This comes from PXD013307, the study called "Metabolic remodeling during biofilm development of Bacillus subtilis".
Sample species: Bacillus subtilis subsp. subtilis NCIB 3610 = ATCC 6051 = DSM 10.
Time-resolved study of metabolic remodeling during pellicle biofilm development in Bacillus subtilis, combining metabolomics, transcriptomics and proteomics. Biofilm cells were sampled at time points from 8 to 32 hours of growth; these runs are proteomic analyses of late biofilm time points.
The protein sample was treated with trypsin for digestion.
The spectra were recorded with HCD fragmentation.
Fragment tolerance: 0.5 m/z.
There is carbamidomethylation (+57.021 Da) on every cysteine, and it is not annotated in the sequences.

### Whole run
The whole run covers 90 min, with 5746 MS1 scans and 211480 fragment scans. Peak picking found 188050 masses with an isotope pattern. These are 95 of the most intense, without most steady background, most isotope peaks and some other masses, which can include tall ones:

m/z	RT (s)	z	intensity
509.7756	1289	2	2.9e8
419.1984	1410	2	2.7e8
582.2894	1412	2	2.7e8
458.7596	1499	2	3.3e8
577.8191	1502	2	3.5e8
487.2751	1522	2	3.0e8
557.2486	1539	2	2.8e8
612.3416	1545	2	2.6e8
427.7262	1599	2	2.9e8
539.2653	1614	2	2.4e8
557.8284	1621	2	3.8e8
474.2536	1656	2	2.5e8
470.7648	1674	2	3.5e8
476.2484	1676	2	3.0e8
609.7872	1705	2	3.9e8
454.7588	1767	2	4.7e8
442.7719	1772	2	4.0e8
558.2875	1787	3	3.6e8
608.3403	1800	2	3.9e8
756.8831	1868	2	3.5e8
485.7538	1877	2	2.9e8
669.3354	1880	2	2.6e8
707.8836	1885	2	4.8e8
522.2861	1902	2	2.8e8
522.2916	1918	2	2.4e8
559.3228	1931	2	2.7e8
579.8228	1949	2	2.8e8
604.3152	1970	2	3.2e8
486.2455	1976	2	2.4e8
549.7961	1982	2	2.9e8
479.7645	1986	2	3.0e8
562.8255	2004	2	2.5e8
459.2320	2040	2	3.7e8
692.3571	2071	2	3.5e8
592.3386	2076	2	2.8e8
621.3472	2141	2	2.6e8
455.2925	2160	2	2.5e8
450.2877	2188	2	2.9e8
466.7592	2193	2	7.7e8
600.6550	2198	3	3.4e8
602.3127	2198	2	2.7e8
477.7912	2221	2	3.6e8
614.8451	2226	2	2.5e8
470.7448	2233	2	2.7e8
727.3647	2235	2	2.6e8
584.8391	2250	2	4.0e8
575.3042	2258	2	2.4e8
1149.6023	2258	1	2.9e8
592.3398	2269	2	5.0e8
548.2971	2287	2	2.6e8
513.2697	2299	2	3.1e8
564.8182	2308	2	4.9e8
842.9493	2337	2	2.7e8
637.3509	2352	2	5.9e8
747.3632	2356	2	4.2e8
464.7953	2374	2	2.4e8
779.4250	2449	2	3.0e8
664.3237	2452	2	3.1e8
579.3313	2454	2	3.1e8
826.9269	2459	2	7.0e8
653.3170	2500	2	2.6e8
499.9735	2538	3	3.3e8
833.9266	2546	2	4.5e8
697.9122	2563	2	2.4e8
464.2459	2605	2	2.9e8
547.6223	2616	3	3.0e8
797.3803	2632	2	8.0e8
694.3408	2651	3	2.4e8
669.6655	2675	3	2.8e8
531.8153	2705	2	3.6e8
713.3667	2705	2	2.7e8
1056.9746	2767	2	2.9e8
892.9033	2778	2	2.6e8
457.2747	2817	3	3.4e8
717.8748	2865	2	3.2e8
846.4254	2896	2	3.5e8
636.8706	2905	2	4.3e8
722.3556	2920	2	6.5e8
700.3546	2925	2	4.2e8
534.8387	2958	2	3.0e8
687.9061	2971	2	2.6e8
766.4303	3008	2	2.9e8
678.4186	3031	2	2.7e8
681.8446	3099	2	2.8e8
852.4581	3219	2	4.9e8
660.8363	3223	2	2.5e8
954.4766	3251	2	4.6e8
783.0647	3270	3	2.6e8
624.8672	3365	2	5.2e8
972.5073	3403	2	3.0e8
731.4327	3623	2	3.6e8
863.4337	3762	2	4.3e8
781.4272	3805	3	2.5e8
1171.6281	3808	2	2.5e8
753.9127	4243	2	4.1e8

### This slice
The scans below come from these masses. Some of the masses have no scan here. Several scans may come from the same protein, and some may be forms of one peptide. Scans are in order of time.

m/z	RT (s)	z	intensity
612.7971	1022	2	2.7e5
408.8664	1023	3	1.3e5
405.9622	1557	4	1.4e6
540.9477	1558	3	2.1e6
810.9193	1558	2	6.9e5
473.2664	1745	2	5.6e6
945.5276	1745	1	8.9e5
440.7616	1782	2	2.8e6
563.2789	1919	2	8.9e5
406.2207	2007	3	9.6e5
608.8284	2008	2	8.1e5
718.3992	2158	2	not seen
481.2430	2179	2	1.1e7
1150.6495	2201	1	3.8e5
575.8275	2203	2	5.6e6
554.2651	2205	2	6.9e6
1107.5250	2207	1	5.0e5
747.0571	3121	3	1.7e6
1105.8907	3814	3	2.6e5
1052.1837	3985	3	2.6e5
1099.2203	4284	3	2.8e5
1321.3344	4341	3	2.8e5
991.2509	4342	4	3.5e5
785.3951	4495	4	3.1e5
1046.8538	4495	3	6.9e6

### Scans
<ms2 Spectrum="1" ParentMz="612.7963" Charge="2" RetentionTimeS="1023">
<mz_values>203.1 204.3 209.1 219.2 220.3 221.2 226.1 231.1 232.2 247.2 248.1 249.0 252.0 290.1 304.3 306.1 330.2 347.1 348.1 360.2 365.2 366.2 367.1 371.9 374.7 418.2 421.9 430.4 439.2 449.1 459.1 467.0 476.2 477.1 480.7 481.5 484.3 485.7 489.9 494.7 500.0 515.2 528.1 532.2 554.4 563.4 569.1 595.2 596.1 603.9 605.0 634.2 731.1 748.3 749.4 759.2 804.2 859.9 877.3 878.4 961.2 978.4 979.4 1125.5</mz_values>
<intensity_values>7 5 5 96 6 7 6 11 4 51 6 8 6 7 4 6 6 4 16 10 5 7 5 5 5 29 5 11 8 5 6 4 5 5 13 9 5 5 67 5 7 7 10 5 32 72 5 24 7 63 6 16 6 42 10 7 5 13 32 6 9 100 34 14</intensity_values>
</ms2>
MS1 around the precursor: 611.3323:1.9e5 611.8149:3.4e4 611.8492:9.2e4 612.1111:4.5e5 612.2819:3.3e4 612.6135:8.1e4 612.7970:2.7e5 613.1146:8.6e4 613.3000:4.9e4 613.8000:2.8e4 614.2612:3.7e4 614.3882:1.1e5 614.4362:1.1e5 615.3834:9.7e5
Putative IDs:
* VFTENTDKDR, 0.99
Fragment annotation: a2 (219.2), b2 (247.2), y2 (290.1), b3-H2O (330.2), b3 (348.1), y6++ (374.7), y3 (418.2), y7++ (439.2), a4 (449.1), b4-H2O (459.1), b4 (477.1), y8-H2O++ (480.7), y8++ (489.9), y4-H2O (515.2), y9-H2O++ (554.4), y9++ (563.4), precursor-H2O++ (603.9), y5 (634.2), y6 (748.3), y6 M+1 (749.4), y7 (877.3), y7 M+1 (878.4), y8 (978.4), y8 M+1 (979.4), y9 (1125.5)

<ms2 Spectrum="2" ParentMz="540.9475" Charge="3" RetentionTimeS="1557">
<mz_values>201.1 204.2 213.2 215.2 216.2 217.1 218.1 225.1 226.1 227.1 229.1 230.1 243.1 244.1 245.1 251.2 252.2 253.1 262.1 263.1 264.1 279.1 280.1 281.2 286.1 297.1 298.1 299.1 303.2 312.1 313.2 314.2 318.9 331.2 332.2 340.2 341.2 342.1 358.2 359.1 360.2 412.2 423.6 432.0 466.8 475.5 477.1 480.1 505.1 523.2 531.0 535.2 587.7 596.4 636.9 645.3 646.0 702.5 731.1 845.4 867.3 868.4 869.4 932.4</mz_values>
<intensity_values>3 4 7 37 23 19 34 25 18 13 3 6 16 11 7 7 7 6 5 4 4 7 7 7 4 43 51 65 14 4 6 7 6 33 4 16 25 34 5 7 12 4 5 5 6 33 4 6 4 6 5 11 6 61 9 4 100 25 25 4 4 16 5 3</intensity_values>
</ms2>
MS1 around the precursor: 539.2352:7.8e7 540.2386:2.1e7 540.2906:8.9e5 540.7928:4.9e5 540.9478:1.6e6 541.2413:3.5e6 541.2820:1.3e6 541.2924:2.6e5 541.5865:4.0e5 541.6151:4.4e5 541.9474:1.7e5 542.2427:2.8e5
Putative IDs:
* CGIVLESPERPAHR, 0.99
Fragment annotation: b2 (218.1), a3 (303.2), y2 (312.1), b3-H2O (313.2), b3 (331.2), y9+++ (360.2), b4-H2O (412.2), y7++ (432.0), y8++ (475.5), y4 (480.1), precursor-H2O+++ (535.2), y10++ (596.4), y11-H2O++ (636.9), y11++ (646.0), y12++ (702.5), y13++ (731.1)

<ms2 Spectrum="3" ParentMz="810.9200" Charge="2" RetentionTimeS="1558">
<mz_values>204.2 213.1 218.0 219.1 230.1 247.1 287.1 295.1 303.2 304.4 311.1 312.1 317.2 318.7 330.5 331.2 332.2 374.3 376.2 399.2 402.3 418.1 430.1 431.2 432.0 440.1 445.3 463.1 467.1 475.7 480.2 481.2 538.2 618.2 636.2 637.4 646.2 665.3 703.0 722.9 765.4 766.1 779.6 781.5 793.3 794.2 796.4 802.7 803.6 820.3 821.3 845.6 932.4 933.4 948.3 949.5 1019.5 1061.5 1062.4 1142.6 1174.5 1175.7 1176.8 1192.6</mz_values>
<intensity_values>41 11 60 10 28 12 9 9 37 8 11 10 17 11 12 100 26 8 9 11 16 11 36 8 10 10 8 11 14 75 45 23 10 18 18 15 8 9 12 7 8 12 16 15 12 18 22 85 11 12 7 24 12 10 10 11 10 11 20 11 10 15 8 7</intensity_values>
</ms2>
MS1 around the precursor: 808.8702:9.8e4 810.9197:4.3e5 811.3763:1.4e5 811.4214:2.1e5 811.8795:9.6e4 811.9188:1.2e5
The same neutral mass as scan 2, at another charge and at about the same time. Recurring here: that scan's b2, b3, y4 and y8++.
Putative IDs:
* CGIVLESPERPAHR, 0.99
Fragment annotation: b2 (218.0), y2-NH3 (295.1), a3 (303.2), b3 (331.2), a4 (402.3), b4 (430.1), b4 M+1 (431.2), y8++ (475.7), y4 (480.2), y5-H2O (618.2), y5 (636.2), y6 (765.4), precursor-NH3++ (802.7), y8-NH3 (932.4), y8 (949.5), y9-NH3 (1061.5), y10-NH3 (1174.5)

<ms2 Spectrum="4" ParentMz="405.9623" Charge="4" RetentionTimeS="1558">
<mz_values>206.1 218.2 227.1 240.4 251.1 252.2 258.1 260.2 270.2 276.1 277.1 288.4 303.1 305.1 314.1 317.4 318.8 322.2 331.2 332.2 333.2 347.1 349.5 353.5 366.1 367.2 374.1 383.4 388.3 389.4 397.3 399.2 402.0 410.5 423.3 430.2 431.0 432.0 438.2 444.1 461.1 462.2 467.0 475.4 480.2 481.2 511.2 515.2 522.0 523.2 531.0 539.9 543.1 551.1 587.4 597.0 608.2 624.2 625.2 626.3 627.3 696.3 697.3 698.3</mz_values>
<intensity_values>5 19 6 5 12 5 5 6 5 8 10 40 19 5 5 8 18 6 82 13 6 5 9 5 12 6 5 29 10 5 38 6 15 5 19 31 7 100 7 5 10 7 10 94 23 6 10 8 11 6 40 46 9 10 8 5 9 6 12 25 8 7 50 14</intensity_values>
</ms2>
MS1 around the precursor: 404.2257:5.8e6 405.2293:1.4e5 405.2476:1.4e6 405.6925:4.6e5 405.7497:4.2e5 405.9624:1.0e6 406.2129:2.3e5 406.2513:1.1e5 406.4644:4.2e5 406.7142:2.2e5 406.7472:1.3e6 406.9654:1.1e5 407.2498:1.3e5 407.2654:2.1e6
The same neutral mass as scan 2, at another charge and at about the same time. Recurring here: that scan's b2, b3, y4, y7++ and y8++.
Putative IDs:
* CGIVLESPERPAHR, 0.99
Fragment annotation: b2 (218.2), y7+++ (288.4), a3 (303.1), y8+++ (317.4), y5++ (318.8), b3 (331.2), y3-NH3 (366.1), y3 or y6++ (383.4), b4 (430.2), b4 M+1 (431.0), y7++ (432.0), y8++ (475.4), y4 (480.2), y4 M+1 (481.2), y9++ (539.9), b5 (543.1)

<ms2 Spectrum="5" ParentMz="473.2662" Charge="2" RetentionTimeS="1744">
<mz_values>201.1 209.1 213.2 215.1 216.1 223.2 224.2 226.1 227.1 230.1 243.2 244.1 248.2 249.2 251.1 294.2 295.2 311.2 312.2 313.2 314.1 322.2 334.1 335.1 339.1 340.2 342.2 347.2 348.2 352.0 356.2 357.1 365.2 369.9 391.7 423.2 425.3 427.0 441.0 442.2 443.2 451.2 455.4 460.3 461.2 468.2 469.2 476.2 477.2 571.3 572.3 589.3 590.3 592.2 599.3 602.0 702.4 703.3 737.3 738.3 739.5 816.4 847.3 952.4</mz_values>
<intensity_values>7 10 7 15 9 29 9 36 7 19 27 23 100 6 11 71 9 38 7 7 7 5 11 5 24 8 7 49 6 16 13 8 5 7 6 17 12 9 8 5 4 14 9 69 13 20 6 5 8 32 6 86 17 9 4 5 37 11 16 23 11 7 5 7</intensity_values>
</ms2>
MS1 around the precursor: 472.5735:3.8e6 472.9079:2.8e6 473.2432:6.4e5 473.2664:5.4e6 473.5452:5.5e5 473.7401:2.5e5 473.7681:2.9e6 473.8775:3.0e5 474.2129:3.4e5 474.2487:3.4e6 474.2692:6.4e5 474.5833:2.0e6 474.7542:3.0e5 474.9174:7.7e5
Putative IDs:
* ENIELVTK, 0.99
Fragment annotation: b2-H2O (226.1), y2-H2O (230.1), y2 (248.2), b3-H2O (339.1), y3 (347.2), y6++ (352.0), y4-H2O (442.2), y4 (460.3), y4 M+1 (461.2), b4-H2O (468.2), y5 (589.3), y5 M+1 (590.3), b5 (599.3), y6 (702.4), y6 M+1 (703.3), y7 (816.4)

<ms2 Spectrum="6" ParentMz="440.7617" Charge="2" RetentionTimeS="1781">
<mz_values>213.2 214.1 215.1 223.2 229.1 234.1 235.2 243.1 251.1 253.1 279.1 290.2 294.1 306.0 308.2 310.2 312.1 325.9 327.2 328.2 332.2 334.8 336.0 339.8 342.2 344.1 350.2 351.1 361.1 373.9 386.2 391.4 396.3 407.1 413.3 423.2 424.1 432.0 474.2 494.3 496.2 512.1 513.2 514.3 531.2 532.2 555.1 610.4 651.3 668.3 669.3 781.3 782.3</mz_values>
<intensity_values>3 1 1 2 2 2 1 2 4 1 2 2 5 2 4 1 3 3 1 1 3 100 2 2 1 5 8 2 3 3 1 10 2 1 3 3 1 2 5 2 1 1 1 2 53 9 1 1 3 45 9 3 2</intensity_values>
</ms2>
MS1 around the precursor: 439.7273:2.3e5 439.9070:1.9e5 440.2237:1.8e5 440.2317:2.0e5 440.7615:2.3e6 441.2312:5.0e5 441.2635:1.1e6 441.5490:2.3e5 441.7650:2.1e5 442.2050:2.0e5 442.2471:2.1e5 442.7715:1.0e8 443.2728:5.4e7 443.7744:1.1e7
Putative IDs:
* VIHGLWR, 0.99
Fragment annotation: b2 (213.2), b3-H2O (332.2), y5++ (334.8), y2-NH3 (344.1), b3 (350.2), b3 M+1 (351.1), y2 (361.1), y6++ (391.4), y3 (474.2), y4 (531.2), y4 M+1 (532.2), y5-NH3 (651.3), y5 (668.3), y5 M+1 (669.3), y6 (781.3), y6 M+1 (782.3)

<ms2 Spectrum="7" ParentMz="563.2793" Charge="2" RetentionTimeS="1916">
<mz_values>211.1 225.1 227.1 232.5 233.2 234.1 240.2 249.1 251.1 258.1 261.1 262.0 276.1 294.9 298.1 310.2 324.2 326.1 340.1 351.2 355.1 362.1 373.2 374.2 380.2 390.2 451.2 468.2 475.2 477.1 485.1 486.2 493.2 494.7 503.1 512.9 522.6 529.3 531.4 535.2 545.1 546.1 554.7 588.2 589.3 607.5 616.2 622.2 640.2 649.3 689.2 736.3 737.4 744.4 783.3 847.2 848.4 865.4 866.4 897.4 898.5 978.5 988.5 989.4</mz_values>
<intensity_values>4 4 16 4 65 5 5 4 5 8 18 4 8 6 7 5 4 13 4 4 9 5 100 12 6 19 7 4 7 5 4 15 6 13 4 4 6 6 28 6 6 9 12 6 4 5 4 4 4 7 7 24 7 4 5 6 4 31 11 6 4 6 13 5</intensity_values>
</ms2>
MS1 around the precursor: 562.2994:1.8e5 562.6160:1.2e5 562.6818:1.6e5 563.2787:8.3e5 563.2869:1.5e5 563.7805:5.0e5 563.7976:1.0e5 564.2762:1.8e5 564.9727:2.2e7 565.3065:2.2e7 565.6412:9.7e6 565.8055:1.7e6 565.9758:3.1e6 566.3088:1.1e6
Putative IDs:
* M[+15.9949]LESYLPEK, 0.99
Fragment annotation: a2 (233.2), y2-H2O (258.1), b2 (261.1), y2 (276.1), y3-H2O (355.1), a3 (362.1), y3 (373.2), y3 M+1 (374.2), b3 (390.2), y4-H2O (468.2), b4 (477.1), y4 (486.2), b5-H2O (622.2), b5 (640.2), y5 (649.3), y6 (736.3), y6 M+1 (737.4), y7 (865.4), y7 M+1 (866.4), y8 (978.5)

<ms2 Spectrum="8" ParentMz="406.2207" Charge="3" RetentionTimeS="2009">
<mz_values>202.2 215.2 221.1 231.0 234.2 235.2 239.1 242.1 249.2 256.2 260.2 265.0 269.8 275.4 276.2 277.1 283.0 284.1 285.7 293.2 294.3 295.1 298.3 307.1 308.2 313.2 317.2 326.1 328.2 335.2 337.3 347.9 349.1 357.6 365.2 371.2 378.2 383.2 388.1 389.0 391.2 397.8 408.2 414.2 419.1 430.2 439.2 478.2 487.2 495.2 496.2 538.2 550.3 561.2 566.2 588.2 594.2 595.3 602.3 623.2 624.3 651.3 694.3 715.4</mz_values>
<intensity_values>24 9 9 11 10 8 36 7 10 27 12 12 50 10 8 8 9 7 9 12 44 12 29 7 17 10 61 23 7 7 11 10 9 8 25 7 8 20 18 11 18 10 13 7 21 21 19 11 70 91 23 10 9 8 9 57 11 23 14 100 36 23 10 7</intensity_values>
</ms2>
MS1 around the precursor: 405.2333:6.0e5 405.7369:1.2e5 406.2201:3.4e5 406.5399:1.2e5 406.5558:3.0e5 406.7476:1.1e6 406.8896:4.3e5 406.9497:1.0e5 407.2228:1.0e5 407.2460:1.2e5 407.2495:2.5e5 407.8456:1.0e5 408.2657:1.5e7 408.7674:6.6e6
Putative IDs:
* VRYFGVSNFK, 0.99
Fragment annotation: b2 (256.2), y2 (294.3), y6++ (326.1), y3 (408.2), b3 (419.1), y4 (495.2), y4 M+1 (496.2), b4 (566.2), y5 (594.2), b5 (623.2), b5 M+1 (624.3), y6 (651.3)

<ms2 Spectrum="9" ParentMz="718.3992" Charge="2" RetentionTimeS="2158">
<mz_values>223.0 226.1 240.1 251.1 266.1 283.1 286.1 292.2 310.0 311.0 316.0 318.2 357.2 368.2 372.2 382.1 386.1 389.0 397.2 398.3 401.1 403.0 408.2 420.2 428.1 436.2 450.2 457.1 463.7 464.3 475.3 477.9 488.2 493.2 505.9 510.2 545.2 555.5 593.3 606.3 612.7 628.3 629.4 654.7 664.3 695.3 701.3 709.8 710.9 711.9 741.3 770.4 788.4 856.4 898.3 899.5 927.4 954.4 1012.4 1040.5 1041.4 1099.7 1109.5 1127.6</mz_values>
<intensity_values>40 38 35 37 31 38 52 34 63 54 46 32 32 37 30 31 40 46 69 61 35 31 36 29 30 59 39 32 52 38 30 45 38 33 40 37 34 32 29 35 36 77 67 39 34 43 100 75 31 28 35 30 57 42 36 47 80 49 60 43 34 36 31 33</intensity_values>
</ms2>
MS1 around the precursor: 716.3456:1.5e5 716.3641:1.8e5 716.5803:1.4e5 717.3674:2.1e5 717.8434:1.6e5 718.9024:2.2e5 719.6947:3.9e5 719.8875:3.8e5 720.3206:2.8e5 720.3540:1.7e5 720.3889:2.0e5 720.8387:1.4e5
Putative IDs:
* ERISAAINALSYK, 0.99
Fragment annotation: b2 (286.1), y3 (397.2), b8++ (428.1), y4 (510.2), b6 (628.3), y6 (695.3), b7 (741.3)

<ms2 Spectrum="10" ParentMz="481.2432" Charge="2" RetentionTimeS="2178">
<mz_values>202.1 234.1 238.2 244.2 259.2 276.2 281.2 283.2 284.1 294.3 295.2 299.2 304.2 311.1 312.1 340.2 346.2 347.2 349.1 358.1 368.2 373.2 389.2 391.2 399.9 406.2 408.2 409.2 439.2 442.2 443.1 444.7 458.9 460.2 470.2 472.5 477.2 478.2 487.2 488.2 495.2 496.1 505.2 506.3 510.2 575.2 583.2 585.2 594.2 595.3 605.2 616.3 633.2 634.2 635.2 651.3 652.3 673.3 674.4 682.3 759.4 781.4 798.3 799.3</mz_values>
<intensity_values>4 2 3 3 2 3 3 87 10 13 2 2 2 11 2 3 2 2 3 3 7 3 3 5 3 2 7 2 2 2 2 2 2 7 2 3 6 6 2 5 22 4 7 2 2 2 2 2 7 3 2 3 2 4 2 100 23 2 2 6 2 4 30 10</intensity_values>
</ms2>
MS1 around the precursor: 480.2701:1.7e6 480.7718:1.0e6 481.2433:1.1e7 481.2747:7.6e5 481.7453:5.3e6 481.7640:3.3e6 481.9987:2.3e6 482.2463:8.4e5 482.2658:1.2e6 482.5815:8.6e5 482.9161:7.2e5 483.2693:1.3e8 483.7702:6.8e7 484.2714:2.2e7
Relative to scan 8, the neutral mass is about 255.17 Da lighter. The peaks in common include scan 8's y2, y3, y4, y5 and y6. Moved by the same mass: that scan's b4 to 311.1 (b2 here), b5 to 368.2 (b3 here).
Putative IDs:
* YFGVSNFK, 0.99
Fragment annotation: y2-H2O (276.2), a2 (283.2), y2 (294.3), b2 (311.1), a3 (340.2), b3 (368.2), y3 (408.2), y3 M+1 (409.2), y4-H2O (477.2), y4-NH3 (478.2), y4 (495.2), y4 M+1 (496.1), y5 (594.2), y5 M+1 (595.3), y6-H2O (633.2), y6 (651.3), y6 M+1 (652.3), y7-NH3 (781.4), y7 (798.3), y7 M+1 (799.3)

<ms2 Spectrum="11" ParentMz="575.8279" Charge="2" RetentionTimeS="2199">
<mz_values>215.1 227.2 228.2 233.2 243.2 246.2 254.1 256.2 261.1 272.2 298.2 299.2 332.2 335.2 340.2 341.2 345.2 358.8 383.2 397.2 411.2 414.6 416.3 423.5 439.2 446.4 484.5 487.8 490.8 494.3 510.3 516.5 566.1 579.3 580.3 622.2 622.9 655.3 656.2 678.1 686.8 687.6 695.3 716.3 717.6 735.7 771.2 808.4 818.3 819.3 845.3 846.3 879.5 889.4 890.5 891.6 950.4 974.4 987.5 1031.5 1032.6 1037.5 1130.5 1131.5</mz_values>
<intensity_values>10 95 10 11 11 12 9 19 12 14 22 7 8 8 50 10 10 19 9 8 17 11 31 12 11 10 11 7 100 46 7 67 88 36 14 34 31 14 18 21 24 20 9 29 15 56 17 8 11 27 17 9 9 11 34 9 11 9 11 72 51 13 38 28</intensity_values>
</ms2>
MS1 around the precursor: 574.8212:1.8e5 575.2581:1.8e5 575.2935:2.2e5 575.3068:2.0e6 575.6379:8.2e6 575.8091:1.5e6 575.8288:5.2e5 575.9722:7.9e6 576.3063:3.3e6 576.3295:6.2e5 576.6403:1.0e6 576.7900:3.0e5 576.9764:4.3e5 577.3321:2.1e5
Compared with scan 9, this peptide measures about 285.14 Da lighter. The peaks in common include that scan's y3, y4 and y6.
Putative IDs:
* ISAAINALSYK, 0.90
Fragment annotation: b3-H2O (254.1), b3 (272.2), y3 (397.2), y4 (510.3), y6 (695.3), y7 (808.4), y8 (879.5), y9 (950.4), b10-NH3 (987.5), y10 (1037.5)

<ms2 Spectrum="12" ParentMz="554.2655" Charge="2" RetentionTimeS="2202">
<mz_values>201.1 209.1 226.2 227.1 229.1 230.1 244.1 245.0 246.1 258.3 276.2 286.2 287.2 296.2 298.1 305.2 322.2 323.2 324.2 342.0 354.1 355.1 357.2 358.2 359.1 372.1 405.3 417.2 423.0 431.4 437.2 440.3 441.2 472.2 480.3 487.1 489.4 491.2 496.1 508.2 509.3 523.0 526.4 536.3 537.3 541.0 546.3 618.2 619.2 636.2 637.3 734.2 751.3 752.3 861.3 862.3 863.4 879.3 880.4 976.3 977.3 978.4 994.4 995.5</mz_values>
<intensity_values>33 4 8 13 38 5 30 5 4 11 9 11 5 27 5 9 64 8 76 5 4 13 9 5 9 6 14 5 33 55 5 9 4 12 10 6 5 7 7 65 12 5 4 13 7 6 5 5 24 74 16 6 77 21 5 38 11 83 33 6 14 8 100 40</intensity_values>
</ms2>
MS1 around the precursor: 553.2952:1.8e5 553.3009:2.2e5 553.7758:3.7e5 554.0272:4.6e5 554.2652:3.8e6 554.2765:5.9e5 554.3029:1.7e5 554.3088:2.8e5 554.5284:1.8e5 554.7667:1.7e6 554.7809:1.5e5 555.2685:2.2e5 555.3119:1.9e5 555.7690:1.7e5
Putative IDs:
* LDQDQWFR, 0.99
Fragment annotation: a2 (201.1), b2 (229.1), y2-NH3 (305.2), y2 (322.2), b3 (357.2), y6++ (440.3), b4 (472.2), y3-NH3 (491.2), y3 (508.2), y3 M+1 (509.3), y4-NH3 (619.2), y4 (636.2), y4 M+1 (637.3), y5 (751.3), y5 M+1 (752.3), y6 (879.3), y6 M+1 (880.4), y7-NH3 (977.3), y7-NH3 M+1 (978.4), y7 (994.4), y7 M+1 (995.5)

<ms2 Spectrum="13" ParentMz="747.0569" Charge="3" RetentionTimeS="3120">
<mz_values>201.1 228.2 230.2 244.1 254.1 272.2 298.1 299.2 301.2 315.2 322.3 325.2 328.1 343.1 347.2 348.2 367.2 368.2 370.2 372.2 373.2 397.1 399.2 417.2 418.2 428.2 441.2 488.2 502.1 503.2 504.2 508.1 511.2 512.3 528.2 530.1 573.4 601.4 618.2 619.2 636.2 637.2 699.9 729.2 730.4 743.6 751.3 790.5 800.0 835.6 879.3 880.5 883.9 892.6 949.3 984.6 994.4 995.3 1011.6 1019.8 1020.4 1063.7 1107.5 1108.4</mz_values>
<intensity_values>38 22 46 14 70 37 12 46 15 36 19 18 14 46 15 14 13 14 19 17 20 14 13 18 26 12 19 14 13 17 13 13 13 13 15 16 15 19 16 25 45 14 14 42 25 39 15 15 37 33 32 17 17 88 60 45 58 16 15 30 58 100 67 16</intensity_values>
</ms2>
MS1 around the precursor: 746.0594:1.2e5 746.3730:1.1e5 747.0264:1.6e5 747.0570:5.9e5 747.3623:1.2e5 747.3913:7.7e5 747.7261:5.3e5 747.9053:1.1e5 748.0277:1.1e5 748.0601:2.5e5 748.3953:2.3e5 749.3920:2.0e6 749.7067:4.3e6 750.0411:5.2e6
Relative to scan 12, the neutral mass is about 1131.63 Da heavier. Recurring here: that scan's y3, y4, y5, y6 and y7.
Putative IDs:
* ISAAINALSYKLDQDQWFR, 0.99
Fragment annotation: b2 (201.1), a3 (244.1), b3 (272.2), b4-H2O (325.2), b4 (343.1), a5 (428.2), b10++ (503.2), y3 (508.1), y9++ or y4-H2O (618.2), y4-NH3 (619.2), y4 (636.2), y4 M+1 (637.2), y10++ (699.9), y11++ (743.6), y5 (751.3), y12++ (800.0), y13++ (835.6), y6 (879.3), y14++ (892.6), y15++ (949.3), y16++ (984.6), y7 (994.4), y7 M+1 (995.3), y17++ (1020.4), y18++ (1063.7), y8 (1107.5), y8 M+1 (1108.4)

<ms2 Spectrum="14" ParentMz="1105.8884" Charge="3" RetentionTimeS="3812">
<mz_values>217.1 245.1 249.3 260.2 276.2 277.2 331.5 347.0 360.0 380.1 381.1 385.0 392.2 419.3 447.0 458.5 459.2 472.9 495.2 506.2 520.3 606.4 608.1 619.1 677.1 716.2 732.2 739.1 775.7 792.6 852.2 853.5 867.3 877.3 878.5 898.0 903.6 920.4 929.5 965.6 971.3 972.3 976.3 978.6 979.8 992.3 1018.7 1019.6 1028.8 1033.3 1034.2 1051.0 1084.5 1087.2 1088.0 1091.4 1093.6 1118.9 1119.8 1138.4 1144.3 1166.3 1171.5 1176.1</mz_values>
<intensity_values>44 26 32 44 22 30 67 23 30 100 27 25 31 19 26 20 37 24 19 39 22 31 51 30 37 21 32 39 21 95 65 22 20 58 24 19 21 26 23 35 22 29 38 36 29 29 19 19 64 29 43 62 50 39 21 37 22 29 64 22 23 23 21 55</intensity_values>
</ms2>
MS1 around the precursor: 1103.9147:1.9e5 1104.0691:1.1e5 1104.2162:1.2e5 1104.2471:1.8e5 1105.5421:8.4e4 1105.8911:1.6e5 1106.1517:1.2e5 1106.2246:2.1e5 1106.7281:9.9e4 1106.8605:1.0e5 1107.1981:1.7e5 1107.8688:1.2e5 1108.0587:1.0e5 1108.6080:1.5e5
Putative IDs:
* TDYIDMLLIHRPDPLM[+15.9949]DPEGVAEAFQALK as its M+1 isotope, 0.99
Fragment annotation: b2 (217.1), y2 (260.2), b3 (380.1), b3 M+1 (381.1), y4 (459.2), y5 (606.4), b5 (608.1), y6 (677.1), b6 (739.1), b13++ (792.6), b7 (852.2), y8 (877.3), b16++ (971.3), y18++ (972.3), y9 (976.3), b17++ (1028.8), y10 (1033.3), y19++ (1051.0), y20++ (1118.9), y21++ (1176.1)

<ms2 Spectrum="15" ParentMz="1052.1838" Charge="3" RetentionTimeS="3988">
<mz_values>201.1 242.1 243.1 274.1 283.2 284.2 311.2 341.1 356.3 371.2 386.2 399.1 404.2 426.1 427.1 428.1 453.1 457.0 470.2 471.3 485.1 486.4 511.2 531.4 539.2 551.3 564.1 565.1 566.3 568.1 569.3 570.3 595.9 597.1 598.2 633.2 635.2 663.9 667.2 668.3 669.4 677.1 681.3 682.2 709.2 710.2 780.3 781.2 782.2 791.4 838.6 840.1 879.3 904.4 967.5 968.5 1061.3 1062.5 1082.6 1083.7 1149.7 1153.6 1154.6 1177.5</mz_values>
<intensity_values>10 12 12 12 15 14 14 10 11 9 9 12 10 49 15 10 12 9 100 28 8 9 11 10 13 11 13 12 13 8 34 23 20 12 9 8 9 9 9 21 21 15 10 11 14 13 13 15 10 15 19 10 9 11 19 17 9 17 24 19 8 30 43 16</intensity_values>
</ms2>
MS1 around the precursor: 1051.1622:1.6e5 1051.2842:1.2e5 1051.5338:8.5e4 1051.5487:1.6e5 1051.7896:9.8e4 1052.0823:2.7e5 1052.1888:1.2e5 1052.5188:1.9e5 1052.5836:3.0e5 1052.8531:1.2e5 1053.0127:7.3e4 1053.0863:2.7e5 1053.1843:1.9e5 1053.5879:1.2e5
Putative IDs:
* LVTNQIELSAYELENM[+15.9949]LDGTLNLCQEK, 0.90
Fragment annotation: y3 (404.2), y4 (564.1), b6 (669.4), y6 (791.4), y7 (904.4), y9 (1062.5), y10 (1177.5)

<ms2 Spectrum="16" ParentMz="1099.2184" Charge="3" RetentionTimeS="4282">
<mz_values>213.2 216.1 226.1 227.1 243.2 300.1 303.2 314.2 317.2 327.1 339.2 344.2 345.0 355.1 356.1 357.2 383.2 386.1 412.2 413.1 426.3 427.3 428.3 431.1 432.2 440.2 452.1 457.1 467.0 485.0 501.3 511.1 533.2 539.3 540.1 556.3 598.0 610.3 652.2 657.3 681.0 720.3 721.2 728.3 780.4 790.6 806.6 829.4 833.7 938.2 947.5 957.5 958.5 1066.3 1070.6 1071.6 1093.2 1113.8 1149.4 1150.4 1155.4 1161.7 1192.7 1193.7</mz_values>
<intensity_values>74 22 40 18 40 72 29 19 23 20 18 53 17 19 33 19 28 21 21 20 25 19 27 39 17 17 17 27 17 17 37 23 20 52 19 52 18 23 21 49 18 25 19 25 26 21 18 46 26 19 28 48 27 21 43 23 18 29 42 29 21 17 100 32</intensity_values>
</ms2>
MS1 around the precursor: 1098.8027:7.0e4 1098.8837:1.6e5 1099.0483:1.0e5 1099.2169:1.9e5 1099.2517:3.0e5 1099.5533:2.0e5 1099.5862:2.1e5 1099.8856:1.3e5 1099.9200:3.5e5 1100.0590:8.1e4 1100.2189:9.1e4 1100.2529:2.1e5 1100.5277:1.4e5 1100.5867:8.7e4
Putative IDs:
* LVTNQIELSAYELENMLDGTLNLCQEKR as its M+1 isotope, 0.95
Fragment annotation: b2 (213.2), y2 (303.2), b3 (314.2), b4 (428.3), y3 (432.2), b5-NH3 (539.3), b5-NH3 M+1 (540.1), b5 (556.3), y5 (720.3), b7-H2O (780.4), y7 (947.5), precursor-H2O+++ (1093.2), y18++ (1113.8), y19++ (1149.4), y9 (1161.7), y20++ (1192.7)

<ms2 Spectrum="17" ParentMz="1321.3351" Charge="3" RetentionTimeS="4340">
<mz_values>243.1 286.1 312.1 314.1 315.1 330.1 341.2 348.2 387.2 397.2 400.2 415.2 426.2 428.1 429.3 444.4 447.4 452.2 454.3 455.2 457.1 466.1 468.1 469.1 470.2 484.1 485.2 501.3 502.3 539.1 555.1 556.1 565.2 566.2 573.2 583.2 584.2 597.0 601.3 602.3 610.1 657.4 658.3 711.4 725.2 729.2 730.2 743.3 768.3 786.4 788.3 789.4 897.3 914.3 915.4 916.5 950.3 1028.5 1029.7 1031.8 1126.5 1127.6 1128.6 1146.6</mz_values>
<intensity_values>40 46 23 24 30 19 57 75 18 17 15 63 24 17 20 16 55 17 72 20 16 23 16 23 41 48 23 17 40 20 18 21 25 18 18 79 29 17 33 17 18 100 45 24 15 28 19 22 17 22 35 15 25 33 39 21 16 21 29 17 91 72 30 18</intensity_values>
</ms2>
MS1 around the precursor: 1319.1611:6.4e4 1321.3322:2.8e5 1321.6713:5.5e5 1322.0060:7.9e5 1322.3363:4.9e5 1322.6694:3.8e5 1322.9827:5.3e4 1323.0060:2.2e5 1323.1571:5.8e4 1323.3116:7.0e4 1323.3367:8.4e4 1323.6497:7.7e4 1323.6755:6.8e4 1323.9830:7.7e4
Putative IDs:
* TALESVQGEIGAASLDEVMYAWLYTHPAGIMPIVGSGK, 0.75
* TALESVQGEIGAASLDEVM[+15.9949]YAWLFTHPAGIMPIVGSGK, 0.15
The evidence is split between these peptides.
Fragment annotation for the leading candidate: b3 (286.1), y4-H2O (330.1), y4 (348.2), a4 (387.2), b4-H2O (397.2), b4 (415.2), y5-H2O (429.3), y5 (447.4), b5 (502.3), b6 (601.3), b6 M+1 (602.3), y7 (657.4), y7 M+1 (658.3), b7-H2O (711.4), b7 (729.2), b8-H2O (768.3), b8 (786.4), y8 (788.3), y8 M+1 (789.4), b9 (915.4), b9 M+1 (916.5), b10 (1028.5), y12 (1126.5), y12 M+1 (1127.6), y21++ (1146.6)

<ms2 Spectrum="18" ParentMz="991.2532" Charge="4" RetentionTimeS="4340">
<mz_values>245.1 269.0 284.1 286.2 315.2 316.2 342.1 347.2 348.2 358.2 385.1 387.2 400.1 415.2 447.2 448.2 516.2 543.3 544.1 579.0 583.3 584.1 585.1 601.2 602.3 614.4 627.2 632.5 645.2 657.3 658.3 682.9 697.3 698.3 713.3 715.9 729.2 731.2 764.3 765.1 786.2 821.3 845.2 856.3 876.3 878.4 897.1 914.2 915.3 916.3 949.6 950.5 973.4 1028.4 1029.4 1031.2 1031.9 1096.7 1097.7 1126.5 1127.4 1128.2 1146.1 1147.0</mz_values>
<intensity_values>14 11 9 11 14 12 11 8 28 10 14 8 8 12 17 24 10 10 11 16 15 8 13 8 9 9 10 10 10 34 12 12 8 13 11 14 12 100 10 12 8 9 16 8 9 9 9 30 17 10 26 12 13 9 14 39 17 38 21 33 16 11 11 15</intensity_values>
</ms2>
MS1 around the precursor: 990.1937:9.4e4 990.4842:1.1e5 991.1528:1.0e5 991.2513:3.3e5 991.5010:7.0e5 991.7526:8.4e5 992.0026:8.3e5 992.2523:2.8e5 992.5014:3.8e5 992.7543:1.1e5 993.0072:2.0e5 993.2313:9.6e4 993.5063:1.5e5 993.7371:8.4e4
Putative IDs:
* TALESVQGEIGAASLDEVMYAWLYTHPAGIMPIVGSGK, 0.99
Fragment annotation: b3 (286.2), y4 (348.2), a4 (387.2), b4 (415.2), y5 (447.2), y6-NH3 or b11++ (543.3), b6 (601.2), y13++ (632.5), y7 (657.3), y7 M+1 (658.3), y14++ (682.9), b7 (729.2), y20+++ (731.2), y15++ or y21+++ (764.3), b8 (786.2), y18++ (949.6), b10 (1028.4), y11 (1029.4), y19++ (1031.2), y20++ (1096.7), y12 (1126.5), y12 M+1 (1127.4), y21++ (1146.1)

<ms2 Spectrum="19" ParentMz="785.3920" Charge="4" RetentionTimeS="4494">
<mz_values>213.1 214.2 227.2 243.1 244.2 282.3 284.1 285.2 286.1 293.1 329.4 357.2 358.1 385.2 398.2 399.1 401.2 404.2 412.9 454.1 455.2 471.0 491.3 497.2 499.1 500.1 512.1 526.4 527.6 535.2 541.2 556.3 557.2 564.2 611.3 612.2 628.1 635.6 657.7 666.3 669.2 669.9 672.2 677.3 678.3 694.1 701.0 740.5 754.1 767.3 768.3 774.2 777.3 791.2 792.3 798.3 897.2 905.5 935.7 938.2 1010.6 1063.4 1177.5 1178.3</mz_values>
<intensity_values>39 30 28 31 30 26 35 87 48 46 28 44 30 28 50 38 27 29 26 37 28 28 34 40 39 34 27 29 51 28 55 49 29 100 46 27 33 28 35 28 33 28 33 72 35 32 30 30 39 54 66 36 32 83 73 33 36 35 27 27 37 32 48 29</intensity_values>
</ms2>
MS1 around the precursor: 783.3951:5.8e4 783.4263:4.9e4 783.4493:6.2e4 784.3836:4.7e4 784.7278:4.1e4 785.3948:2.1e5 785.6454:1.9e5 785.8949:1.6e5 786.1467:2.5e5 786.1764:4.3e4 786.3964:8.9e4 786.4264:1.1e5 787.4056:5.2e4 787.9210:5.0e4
Against scan 15, this peptide measures about 15.99 Da lighter. The peaks in common include scan 15's y3, y4, y6 and y10.
Putative IDs:
* LVTNQIELSAYELENMLDGTLNLCQEK, 0.90
Fragment annotation: b2 (213.1), y3 (404.2), b5 (556.3), y4 (564.2), y5 (677.3), y5 M+1 (678.3), y13++ (768.3), y6 (791.2), y10 (1177.5)

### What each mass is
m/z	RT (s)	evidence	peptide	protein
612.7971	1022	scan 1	VFTENTDKDR	ycsN
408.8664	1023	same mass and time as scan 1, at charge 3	VFTENTDKDR	ycsN
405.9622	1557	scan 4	CGIVLESPERPAHR	ycsN
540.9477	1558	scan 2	CGIVLESPERPAHR	ycsN
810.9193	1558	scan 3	CGIVLESPERPAHR	ycsN
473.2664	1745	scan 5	ENIELVTK	ycsN
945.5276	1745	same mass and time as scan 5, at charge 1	ENIELVTK	ycsN
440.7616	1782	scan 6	VIHGLWR	ycsN
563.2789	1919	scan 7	M[+15.9949]LESYLPEK	ycsN
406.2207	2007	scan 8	VRYFGVSNFK	ycsN
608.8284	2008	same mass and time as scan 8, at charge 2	VRYFGVSNFK	ycsN
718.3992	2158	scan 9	ERISAAINALSYK	ycsN
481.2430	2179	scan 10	YFGVSNFK	ycsN
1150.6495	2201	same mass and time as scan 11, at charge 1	ISAAINALSYK	ycsN
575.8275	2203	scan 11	ISAAINALSYK	ycsN
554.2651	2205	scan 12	LDQDQWFR	ycsN
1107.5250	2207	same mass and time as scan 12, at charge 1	LDQDQWFR	ycsN
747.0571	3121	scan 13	ISAAINALSYKLDQDQWFR	ycsN
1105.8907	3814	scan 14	TDYIDMLLIHRPDPLM[+15.9949]DPEGVAEAFQALK as its M+1 isotope	ycsN
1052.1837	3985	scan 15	LVTNQIELSAYELENM[+15.9949]LDGTLNLCQEK	ycsN
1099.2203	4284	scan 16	LVTNQIELSAYELENMLDGTLNLCQEKR as its M+1 isotope	ycsN
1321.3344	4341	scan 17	TALESVQGEIGAASLDEVMYAWLYTHPAGIMPIVGSGK (uncertain)	ycsN, if the peptide is right
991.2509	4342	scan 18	TALESVQGEIGAASLDEVMYAWLYTHPAGIMPIVGSGK	ycsN
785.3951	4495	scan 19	LVTNQIELSAYELENMLDGTLNLCQEK	ycsN
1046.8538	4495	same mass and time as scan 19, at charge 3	LVTNQIELSAYELENMLDGTLNLCQEK	ycsN

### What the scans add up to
- Scans 1, 2, 3, 4, 5, 6, 7, 8, 9, 10, 11, 12, 13, 14, 15, 16, 18 and 19: 15 peptides of Uncharacterized oxidoreductase YcsN (ycsN, P42972). These scans cover residues 15-21, 74-95, 119-147, 152-161, 167-203, 217-226, 230-267 and 269-289 of its 300 residues. Scan 17 may belong here too.